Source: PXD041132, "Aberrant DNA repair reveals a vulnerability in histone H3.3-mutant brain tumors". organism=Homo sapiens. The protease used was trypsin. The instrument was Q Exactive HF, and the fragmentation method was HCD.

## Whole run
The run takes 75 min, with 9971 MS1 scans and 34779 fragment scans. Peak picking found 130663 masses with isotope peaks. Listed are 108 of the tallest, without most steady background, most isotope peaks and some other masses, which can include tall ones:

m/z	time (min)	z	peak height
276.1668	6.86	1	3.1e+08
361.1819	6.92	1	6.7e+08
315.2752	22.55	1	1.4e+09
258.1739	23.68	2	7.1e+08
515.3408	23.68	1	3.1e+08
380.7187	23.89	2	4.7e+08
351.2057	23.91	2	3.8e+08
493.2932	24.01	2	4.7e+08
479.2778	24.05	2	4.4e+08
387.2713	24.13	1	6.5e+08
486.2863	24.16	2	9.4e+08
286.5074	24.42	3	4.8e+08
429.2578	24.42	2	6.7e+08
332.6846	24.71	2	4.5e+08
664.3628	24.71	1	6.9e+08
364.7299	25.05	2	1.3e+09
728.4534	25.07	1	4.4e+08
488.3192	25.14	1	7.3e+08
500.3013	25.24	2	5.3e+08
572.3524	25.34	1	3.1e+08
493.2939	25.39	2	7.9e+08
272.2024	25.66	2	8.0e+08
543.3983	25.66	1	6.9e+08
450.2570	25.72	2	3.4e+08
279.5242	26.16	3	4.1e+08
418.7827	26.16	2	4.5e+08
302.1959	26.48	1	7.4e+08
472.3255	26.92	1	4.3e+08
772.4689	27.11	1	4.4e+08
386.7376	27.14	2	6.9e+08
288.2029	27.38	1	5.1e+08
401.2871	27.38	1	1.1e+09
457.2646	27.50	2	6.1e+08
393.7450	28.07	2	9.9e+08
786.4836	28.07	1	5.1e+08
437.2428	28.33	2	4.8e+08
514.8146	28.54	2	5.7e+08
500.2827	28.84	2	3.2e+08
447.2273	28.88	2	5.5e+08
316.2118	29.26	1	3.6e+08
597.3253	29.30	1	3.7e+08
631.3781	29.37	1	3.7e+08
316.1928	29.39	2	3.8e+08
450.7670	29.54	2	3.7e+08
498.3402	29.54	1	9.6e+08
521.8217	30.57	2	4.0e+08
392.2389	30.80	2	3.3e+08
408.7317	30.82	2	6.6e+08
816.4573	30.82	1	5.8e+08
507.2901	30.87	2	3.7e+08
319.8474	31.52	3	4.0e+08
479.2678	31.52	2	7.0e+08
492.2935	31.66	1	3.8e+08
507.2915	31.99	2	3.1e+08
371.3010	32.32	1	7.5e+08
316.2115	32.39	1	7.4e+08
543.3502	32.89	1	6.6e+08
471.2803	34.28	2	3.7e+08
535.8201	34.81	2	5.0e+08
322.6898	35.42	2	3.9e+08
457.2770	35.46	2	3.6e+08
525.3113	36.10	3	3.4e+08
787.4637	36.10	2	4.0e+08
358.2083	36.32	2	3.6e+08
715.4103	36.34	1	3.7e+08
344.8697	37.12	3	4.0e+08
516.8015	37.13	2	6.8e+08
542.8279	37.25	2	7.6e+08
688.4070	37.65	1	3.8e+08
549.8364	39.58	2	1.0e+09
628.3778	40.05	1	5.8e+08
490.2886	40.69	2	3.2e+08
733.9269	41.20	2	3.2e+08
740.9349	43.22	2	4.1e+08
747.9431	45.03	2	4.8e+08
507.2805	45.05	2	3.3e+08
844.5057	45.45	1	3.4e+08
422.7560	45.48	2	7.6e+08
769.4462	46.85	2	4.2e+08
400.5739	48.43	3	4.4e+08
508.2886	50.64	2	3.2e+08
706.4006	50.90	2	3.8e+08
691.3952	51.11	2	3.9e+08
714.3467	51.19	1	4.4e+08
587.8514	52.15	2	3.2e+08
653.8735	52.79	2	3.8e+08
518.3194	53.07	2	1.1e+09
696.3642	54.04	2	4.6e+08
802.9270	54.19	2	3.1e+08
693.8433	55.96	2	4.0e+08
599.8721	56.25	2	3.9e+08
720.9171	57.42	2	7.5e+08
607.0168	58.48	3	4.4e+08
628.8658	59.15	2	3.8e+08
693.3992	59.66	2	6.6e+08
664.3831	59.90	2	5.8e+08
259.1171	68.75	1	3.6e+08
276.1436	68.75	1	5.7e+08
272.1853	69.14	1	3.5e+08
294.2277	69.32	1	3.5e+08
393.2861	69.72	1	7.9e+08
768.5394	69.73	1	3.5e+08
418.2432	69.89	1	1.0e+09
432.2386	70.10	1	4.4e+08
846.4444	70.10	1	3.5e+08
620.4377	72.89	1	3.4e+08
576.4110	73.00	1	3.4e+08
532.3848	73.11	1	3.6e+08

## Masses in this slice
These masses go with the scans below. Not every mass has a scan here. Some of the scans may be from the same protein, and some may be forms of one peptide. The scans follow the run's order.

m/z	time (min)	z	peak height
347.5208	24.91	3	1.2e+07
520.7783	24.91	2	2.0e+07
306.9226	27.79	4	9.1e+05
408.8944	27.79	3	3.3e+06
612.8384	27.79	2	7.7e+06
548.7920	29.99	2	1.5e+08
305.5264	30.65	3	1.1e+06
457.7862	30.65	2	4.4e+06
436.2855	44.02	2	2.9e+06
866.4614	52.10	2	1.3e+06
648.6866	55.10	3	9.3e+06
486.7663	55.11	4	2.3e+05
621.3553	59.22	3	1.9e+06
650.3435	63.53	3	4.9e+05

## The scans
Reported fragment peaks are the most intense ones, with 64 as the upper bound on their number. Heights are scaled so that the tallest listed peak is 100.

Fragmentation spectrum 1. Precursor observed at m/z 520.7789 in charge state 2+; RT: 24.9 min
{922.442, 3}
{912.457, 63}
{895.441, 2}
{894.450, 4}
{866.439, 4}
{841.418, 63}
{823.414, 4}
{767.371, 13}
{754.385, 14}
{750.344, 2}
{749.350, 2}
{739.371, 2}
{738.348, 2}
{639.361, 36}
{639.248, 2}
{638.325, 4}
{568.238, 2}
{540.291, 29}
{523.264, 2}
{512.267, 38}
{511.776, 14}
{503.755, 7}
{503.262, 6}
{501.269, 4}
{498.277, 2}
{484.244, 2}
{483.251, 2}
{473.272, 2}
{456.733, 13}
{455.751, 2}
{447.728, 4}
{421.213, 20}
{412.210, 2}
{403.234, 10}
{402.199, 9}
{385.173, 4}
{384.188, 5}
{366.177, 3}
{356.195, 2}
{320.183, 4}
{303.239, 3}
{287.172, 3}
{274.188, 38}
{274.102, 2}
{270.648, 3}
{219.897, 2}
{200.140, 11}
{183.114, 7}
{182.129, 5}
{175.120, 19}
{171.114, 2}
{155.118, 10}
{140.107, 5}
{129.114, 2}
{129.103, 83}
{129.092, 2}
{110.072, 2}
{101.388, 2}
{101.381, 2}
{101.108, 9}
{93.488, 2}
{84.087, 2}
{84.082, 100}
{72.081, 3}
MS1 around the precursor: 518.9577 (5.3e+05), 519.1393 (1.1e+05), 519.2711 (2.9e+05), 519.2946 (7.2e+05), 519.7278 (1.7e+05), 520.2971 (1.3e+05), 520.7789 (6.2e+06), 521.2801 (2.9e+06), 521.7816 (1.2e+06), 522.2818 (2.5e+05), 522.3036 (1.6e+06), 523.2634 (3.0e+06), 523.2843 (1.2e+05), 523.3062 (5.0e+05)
Assigned peaks:
175.120  y1 +R
274.188  y2 +V
403.234  y3 +E
540.291  y4 +H
270.648  y4++
639.361  y5 +V
320.183  y5++
754.385  y6 +D
841.418  y7 +S
421.213  y7++
912.457  y8 +A
456.733  y8++
200.140  b2 +KA
287.172  b3 +S
402.199  b4 +D
501.269  b5 +V
638.325  b6 +H
767.371  b7 +E
384.188  b7++
866.439  b8 +V
523.264  y4-NH3
823.414  y7-H2O
412.210  y7-H2O++
894.450  y8-H2O
447.728  y8-H2O++
182.129  b2-H2O
183.114  b2-NH3
385.173  b4-NH3
484.244  b5-NH3
750.344  b7-NH3
101.108  a1
473.272  a5
739.371  a7
511.776  precursor-H2O++
512.267  precursor-NH3++
274.102  internal ASD
366.177  internal VHE
72.081  V immonium
84.082  K-NH3 immonium
110.072  H immonium
129.114  R immonium
Best candidate: KASDVHEVR (confidence 99%)
Source protein: Pyruvate kinase PKM (PKM, P14618)

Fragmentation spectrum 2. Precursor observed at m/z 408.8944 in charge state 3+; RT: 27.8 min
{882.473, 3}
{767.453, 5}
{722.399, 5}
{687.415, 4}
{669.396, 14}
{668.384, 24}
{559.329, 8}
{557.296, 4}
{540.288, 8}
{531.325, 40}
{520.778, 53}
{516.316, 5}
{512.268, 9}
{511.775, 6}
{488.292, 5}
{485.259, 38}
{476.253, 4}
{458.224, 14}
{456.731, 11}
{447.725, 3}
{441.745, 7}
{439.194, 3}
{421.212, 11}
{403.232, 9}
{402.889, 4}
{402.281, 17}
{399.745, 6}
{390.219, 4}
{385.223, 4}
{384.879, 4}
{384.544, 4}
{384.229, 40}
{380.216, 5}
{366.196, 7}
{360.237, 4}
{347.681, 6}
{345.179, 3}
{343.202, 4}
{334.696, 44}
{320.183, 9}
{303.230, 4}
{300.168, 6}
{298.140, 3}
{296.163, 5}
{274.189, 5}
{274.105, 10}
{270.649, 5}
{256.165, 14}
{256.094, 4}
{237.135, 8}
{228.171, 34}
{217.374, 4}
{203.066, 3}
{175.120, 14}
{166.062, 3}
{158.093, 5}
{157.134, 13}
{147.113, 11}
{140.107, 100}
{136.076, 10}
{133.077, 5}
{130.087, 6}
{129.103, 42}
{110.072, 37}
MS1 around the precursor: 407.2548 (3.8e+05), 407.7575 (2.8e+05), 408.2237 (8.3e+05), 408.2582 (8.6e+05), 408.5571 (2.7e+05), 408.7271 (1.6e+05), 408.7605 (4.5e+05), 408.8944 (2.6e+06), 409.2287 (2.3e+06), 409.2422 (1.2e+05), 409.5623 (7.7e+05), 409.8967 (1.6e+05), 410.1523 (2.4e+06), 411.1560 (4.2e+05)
Assigned peaks:
147.113  y1 +K
402.281  y3 +VR
531.325  y4 +E
668.384  y5 +H
334.696  y5++
767.453  y6 +V
384.229  y6++
882.473  y7 +D
441.745  y7++
485.259  y8++ +S
520.778  y9++ +A
256.165  b2 +K[Propionyl]A
343.202  b3 +S
458.224  b4 +D
557.296  b5 +V
347.681  b6++ +H
129.103  y1-H2O
130.087  y1-NH3
476.253  y8-H2O++
511.775  y9-H2O++
512.268  y9-NH3++
157.134  a1
228.171  a2
402.889  precursor-H2O+++
203.066  internal SD
237.135  internal VH
256.094  internal ASD-H2O
274.105  internal ASD
439.194  internal SDVH
110.072  H immonium
Best candidate: K[Propionyl]ASDVHEVRK (confidence 90%)
Source protein: Pyruvate kinase PKM (PKM, P14618)

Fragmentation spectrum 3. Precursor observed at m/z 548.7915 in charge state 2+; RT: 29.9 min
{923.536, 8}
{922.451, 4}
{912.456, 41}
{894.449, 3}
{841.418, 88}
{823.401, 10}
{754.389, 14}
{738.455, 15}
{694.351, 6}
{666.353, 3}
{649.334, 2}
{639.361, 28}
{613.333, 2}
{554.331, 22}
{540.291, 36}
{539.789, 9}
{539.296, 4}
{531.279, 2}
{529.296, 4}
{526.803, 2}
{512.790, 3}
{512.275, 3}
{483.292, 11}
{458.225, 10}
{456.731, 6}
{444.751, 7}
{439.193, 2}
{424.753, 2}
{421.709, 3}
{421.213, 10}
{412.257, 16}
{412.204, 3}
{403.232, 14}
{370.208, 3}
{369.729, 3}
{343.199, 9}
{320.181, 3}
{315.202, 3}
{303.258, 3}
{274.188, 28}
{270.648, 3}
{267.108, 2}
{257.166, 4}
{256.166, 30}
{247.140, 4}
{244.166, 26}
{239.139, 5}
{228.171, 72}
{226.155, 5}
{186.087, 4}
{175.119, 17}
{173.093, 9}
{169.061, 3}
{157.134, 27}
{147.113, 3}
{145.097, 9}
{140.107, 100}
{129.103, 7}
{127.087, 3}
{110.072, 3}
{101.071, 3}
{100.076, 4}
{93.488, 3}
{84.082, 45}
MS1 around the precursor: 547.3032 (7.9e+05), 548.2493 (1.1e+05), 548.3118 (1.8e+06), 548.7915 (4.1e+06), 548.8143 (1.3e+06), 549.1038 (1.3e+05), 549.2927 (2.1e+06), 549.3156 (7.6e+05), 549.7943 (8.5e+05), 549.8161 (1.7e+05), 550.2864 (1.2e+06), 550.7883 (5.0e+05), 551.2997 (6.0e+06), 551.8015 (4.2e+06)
Relative to scan 1, this peptide measures about 56.03 Da heavier. Shared peaks include that scan's y4++, y5, y5++, y6, y7, y7++, y8 and y8++. Moved by the same mass: scan 1's b2 to 256.166, b3 to 343.199, b4 to 458.225, b6 to 694.351, b7 to 823.401.
Assigned peaks:
175.119  y1 +R
274.188  y2 +V
403.232  y3 +E
540.291  y4 +H
270.648  y4++
639.361  y5 +V
320.181  y5++
754.389  y6 +D
841.418  y7 +S
421.213  y7++
912.456  y8 +A
456.731  y8++
256.166  b2 +K[Propionyl]A
343.199  b3 +S
458.225  b4 +D
694.351  b6 +VH
823.401  b7 +E
412.204  b7++
894.449  y8-H2O
239.139  b2-NH3
157.134  a1
228.171  a2
315.202  a3
539.789  precursor-H2O++
267.108  internal HE
439.193  internal SDVH
110.072  H immonium
Best candidate: K[Propionyl]ASDVHEVR (confidence 80%) / [Propionyl]-KASDVHEVR (confidence 10%)
Too few site-determining ions to place the modification firmly.
Source protein: Pyruvate kinase PKM (PKM, P14618)

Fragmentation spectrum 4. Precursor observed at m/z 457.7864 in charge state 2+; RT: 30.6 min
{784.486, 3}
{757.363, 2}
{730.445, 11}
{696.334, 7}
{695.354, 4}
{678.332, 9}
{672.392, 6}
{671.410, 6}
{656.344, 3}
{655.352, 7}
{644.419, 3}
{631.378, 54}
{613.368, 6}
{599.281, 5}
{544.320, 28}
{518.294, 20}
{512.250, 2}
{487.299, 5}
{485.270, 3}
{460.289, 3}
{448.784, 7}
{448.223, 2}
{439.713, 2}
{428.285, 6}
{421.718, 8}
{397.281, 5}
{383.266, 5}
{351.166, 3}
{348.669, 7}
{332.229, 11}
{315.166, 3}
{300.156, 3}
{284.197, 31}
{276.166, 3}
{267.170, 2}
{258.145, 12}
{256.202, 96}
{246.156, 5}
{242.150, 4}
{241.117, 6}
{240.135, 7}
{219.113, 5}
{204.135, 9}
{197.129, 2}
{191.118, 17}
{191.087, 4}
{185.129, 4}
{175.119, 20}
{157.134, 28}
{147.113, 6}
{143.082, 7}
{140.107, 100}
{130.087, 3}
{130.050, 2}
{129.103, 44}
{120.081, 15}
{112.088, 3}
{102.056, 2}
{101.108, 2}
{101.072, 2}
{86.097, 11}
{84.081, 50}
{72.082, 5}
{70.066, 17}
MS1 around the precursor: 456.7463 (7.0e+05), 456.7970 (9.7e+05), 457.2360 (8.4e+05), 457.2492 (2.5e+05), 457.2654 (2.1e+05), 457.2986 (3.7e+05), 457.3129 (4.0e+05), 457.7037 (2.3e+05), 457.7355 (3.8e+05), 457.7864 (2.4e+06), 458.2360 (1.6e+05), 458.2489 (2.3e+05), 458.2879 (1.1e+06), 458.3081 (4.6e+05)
Assigned peaks:
147.113  y1 +K
204.135  y2 +G
332.229  y3 +K
518.294  y5 +GE
631.378  y6 +L
730.445  y7 +V
284.197  b2 +K[Propionyl]V
397.281  b3 +L
129.103  y1-H2O
130.087  y1-NH3
613.368  y6-H2O
267.170  b2-NH3
157.134  a1
256.202  a2
448.784  precursor-H2O++
300.156  internal LGE
315.166  internal GEK
72.082  V immonium
84.081  K-NH3 immonium
86.097  L/I immonium
101.108  K immonium
102.056  E immonium
Best candidate: K[Propionyl]VLGEKGK (confidence 90%)
Source protein: Pyruvate kinase PKM (PKM, P14618)

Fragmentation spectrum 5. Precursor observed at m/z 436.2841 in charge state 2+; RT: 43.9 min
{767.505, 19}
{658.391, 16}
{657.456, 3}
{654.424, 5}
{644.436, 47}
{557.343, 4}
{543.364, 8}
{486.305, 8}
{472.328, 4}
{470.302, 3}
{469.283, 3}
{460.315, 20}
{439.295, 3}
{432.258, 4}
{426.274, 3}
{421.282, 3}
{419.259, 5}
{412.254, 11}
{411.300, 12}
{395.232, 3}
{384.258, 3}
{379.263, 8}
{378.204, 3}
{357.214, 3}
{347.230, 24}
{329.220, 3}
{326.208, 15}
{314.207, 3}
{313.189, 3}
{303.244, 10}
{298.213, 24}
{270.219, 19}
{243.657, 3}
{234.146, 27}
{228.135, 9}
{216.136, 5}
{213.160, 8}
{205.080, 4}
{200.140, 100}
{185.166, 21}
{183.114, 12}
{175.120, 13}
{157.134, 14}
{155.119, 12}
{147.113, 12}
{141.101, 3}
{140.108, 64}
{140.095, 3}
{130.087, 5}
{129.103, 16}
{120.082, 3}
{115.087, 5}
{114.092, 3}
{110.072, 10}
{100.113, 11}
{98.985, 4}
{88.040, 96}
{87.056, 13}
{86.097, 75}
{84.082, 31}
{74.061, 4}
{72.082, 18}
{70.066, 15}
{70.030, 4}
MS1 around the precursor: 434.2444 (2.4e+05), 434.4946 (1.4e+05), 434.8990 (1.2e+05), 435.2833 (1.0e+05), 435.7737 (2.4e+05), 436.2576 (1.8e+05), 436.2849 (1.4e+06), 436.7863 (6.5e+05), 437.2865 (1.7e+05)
Assigned peaks:
147.113  y1 +K
234.146  y2 +S
347.230  y3 +I
460.315  y4 +I
644.436  y5 +K[Propionyl]
379.263  y6++ +I
228.135  b2 +NI
412.254  b3 +K[Propionyl]
129.103  y1-H2O
130.087  y1-NH3
216.136  y2-H2O
329.220  y3-H2O
314.207  y5-NH3++
395.232  b3-NH3
87.056  a1
200.140  a2
384.258  a3
411.300  internal IK[Propionyl]I
84.082  K-NH3 immonium
86.097  L/I immonium
Best candidate: NIK[Propionyl]IISK (confidence 90%)
Source protein: Pyruvate kinase PKM (PKM, P14618)

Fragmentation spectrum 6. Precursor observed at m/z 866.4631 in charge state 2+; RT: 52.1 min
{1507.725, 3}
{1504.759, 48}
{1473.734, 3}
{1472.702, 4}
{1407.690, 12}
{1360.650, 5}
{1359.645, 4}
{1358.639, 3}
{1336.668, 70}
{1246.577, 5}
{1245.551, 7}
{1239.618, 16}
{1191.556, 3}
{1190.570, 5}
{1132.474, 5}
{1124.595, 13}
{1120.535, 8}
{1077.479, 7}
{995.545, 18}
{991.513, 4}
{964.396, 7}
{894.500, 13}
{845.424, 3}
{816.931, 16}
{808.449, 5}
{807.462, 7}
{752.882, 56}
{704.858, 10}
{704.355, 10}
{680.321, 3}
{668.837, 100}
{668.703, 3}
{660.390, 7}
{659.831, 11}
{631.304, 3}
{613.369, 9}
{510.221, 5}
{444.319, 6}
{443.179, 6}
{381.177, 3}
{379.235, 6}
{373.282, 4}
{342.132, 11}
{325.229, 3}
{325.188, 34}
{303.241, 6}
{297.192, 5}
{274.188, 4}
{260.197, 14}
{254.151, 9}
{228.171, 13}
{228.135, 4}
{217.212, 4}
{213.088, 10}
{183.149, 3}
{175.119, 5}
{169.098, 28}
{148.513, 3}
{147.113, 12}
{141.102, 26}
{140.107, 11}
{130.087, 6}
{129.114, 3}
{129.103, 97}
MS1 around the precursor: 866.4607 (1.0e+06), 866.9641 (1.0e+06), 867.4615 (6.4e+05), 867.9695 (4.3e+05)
Assigned peaks:
147.113  y1 +K
260.197  y2 +L
373.282  y3 +L
444.319  y4 +A
660.390  y6 +SE
807.462  y7 +F
894.500  y8 +S
995.545  y9 +T
1124.595  y10 +E
1239.618  y11 +D
1336.668  y12 +P
668.837  y12++
1407.690  y13 +A
704.355  y13++
1504.759  y14 +P
752.882  y14++
816.931  y15++ +K
228.171  b2 +VK
1359.645  b13
680.321  b13++
129.103  y1-H2O
130.087  y1-NH3
659.831  y12-H2O++
379.235  b4-NH3
141.102  internal PA-CO
169.098  internal PA
213.088  internal PD
297.192  internal KPA
342.132  internal PDE
381.177  internal PAPD
443.179  internal PDET
510.221  internal PAPDE
704.858  y13++ isotope
1360.650  b13 isotope
Best candidate: VKPAPDETSFSEALLK (confidence 99%)
Source protein: Interleukin enhancer-binding factor 2 (ILF2, Q12905)

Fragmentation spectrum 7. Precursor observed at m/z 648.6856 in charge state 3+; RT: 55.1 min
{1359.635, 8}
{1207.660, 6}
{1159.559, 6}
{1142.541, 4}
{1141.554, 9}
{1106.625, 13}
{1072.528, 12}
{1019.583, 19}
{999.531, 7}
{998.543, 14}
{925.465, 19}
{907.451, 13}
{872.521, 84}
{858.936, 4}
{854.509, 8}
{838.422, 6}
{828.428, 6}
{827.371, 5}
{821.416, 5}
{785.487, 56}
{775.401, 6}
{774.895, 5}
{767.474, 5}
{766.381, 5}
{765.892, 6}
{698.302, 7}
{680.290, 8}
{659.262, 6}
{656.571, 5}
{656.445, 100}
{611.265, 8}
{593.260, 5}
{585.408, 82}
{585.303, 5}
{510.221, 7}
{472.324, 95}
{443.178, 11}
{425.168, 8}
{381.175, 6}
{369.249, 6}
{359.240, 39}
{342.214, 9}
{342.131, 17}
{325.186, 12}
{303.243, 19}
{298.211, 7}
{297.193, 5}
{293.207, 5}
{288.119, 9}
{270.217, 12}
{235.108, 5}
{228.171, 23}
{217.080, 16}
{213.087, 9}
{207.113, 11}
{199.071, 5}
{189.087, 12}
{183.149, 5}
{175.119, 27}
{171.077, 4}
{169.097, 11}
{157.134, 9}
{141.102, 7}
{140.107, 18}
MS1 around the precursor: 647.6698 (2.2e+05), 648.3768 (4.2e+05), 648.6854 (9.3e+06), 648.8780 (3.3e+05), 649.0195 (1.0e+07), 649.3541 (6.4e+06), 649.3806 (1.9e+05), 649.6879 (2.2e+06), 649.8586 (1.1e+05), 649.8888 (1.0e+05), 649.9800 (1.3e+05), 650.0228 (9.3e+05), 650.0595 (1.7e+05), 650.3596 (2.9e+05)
Compared with scan 6, this peptide measures about 212.12 Da heavier. Shared peaks include that scan's b2 and b13. Moved by the same mass: scan 6's y1 to 359.240 (y2 here), y2 to 472.324 (y3 here), y3 to 585.408 (y4 here), y4 to 656.445 (y5 here), y6 to 872.521 (y7 here).
Assigned peaks:
175.119  y1 +R
359.240  y2 +K[Propionyl]
472.324  y3 +L
585.408  y4 +L
293.207  y4++
656.445  y5 +A
785.487  y6 +E
872.521  y7 +S
1019.583  y8 +F
1106.625  y9 +S
1207.660  y10 +T
774.895  y13++ +PDE
858.936  y15++ +PA
228.171  b2 +VK
838.422  b8
925.465  b9 +S
1072.528  b10 +F
1159.559  b11 +S
1359.635  b13 +EA
342.214  y2-NH3
767.474  y6-H2O
854.509  y7-H2O
765.892  y13-H2O++
766.381  y13-NH3++
907.451  b9-H2O
1141.554  b11-H2O
1142.541  b11-NH3
141.102  internal PA-CO
169.097  internal PA
171.077  internal TS-H2O
189.087  internal TS
199.071  internal SE-H2O
207.113  internal SF-CO
213.087  internal PD
217.080  internal SE
235.108  internal SF
270.217  internal LK[Propionyl]-CO
288.119  internal SEA
297.193  internal KPA
298.211  internal LK[Propionyl]
342.131  internal PDE
381.175  internal PAPD
443.178  internal PDET
510.221  internal PAPDE
611.265  internal PAPDET
775.401  y13++ isotope
Best candidate: VKPAPDETSFSEALLK[Propionyl]R (confidence 90%)
Source protein: Interleukin enhancer-binding factor 2 (ILF2, Q12905)

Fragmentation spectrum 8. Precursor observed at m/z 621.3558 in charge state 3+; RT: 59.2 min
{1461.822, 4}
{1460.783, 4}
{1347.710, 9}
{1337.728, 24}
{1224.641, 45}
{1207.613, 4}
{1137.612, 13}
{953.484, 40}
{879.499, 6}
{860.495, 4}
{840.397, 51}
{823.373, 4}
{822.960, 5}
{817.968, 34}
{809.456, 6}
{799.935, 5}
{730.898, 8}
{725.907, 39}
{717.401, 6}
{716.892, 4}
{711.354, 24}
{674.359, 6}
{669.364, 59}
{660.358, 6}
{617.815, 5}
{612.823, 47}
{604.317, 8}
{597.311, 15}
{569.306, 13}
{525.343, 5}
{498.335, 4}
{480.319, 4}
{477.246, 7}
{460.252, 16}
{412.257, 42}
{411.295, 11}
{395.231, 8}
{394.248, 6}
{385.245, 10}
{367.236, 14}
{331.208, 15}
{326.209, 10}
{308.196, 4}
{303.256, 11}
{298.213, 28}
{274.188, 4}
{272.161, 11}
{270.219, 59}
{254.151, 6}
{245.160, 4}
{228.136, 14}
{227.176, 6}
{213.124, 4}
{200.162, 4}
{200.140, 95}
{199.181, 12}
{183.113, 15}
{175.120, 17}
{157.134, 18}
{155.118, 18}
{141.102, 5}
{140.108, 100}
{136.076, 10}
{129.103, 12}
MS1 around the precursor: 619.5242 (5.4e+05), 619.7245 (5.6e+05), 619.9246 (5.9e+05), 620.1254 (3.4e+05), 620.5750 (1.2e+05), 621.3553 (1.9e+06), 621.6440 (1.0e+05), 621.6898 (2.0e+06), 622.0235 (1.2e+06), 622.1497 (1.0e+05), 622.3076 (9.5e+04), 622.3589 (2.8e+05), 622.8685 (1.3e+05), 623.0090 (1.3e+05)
Compared with scan 5, the neutral mass is about 990.49 Da heavier. Recurring here: that scan's b2 and b3. Shifted by that mass: scan 5's y1 to 1137.612 (y9 here), y2 to 1224.641 (y10 here), y3 to 1337.728 (y11 here).
Assigned peaks:
175.120  y1 +R
274.188  y2 +V
331.208  y3 +G
460.252  y4 +E
597.311  y5 +H
711.354  y6 +N
840.397  y7 +E
953.484  y8 +I
477.246  y8++
1137.612  y9 +K[Propionyl]
569.306  y9++
1224.641  y10 +S
612.823  y10++
1337.728  y11 +I
669.364  y11++
725.907  y12++ +I
817.968  y13++ +K[Propionyl]
228.136  b2 +NI
412.257  b3 +K[Propionyl]
525.343  b4 +I
823.373  y7-NH3
1207.613  y10-NH3
660.358  y11-H2O++
717.401  y12-NH3++
809.456  y13-NH3++
394.248  b3-H2O
395.231  b3-NH3
200.140  a2
199.181  internal II-CO
227.176  internal II
254.151  internal SK[Propionyl]-H2O
270.219  internal IK[Propionyl]-CO
272.161  internal SK[Propionyl]
298.213  internal IK[Propionyl]
367.236  internal ISK[Propionyl]-H2O
385.245  internal ISK[Propionyl]
411.295  internal IK[Propionyl]I
Best candidate: NIK[Propionyl]IISK[Propionyl]IENHEGVR (confidence 90%)
Source protein: Pyruvate kinase PKM (PKM, P14618)

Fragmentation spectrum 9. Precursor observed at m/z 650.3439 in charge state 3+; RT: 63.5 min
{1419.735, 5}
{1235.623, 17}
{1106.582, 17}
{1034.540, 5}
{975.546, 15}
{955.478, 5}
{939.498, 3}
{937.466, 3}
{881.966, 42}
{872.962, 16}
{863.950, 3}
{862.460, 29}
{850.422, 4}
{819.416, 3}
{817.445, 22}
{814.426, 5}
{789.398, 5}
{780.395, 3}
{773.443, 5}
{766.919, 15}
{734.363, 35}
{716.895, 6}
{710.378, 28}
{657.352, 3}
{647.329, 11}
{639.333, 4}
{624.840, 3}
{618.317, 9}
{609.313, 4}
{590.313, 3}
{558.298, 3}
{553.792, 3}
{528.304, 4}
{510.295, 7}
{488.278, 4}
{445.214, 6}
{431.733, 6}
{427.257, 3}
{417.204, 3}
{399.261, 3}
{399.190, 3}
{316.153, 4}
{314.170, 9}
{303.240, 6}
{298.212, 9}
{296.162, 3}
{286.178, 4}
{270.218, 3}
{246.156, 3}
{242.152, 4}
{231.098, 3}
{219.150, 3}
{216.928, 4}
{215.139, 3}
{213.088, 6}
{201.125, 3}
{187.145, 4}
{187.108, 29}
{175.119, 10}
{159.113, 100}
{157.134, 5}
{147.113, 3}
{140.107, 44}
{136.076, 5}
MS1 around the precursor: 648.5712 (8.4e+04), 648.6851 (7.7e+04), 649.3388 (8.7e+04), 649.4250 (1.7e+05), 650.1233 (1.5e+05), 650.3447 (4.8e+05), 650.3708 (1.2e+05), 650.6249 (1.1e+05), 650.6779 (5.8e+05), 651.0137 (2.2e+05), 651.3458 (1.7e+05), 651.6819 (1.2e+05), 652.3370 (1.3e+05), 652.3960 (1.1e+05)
Assigned peaks:
175.119  y1 +R
246.156  y2 +A
590.313  y5 +MNV
647.329  y6 +G
734.363  y7 +S
862.460  y8 +K
431.733  y8++
975.546  y9 +I
488.278  y9++
1106.582  y10 +M
553.792  y10++
1235.623  y11 +E
618.317  y11++
1419.735  y12 +K[Propionyl]
710.378  y12++
766.919  y13++ +L
817.445  y14++ +T
881.966  y15++ +E
187.108  b2 +SV
316.153  b3 +E
417.204  b4 +T
609.313  y11-H2O++
872.962  y15-H2O++
399.190  b4-H2O
159.113  a2
187.145  internal TL-CO
213.088  internal ET-H2O
215.139  internal TL
231.098  internal ET
270.218  internal LK[Propionyl]-CO
286.178  internal K[Propionyl]E-CO
296.162  internal K[Propionyl]E-H2O
298.212  internal LK[Propionyl]
314.170  internal K[Propionyl]E
399.261  internal TLK[Propionyl]
427.257  internal LK[Propionyl]E
445.214  internal K[Propionyl]EM
528.304  internal ETLK[Propionyl]
558.298  internal LK[Propionyl]EM
Best candidate: SVETLK[Propionyl]EMIKSGMNVAR (confidence 90%)
Source protein: Pyruvate kinase PKM (PKM, P14618)

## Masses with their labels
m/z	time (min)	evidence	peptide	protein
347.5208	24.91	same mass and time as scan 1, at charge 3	KASDVHEVR	PKM
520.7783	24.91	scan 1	KASDVHEVR	PKM
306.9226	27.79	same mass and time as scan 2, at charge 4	K[Propionyl]ASDVHEVRK	PKM
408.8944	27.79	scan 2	K[Propionyl]ASDVHEVRK	PKM
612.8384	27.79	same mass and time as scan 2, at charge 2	K[Propionyl]ASDVHEVRK	PKM
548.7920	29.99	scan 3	K[Propionyl]ASDVHEVR (site uncertain)	PKM
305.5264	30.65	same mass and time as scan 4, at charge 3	K[Propionyl]VLGEKGK	PKM
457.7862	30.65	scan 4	K[Propionyl]VLGEKGK	PKM
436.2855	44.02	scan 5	NIK[Propionyl]IISK	PKM
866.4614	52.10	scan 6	VKPAPDETSFSEALLK	ILF2
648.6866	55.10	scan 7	VKPAPDETSFSEALLK[Propionyl]R	ILF2
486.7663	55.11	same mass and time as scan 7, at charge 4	VKPAPDETSFSEALLK[Propionyl]R	ILF2
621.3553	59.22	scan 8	NIK[Propionyl]IISK[Propionyl]IENHEGVR	PKM
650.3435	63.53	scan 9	SVETLK[Propionyl]EMIKSGMNVAR	PKM

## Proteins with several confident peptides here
- Scans 1, 2, 3, 4, 5, 8 and 9: 6 peptides of Pyruvate kinase PKM (PKM, P14618). These scans cover residues 57-73 and 247-278 of its 531 residues.
- Scans 6 and 7: 2 peptides of Interleukin enhancer-binding factor 2 (ILF2, Q12905). These scans cover residues 44-60 of its 390 residues.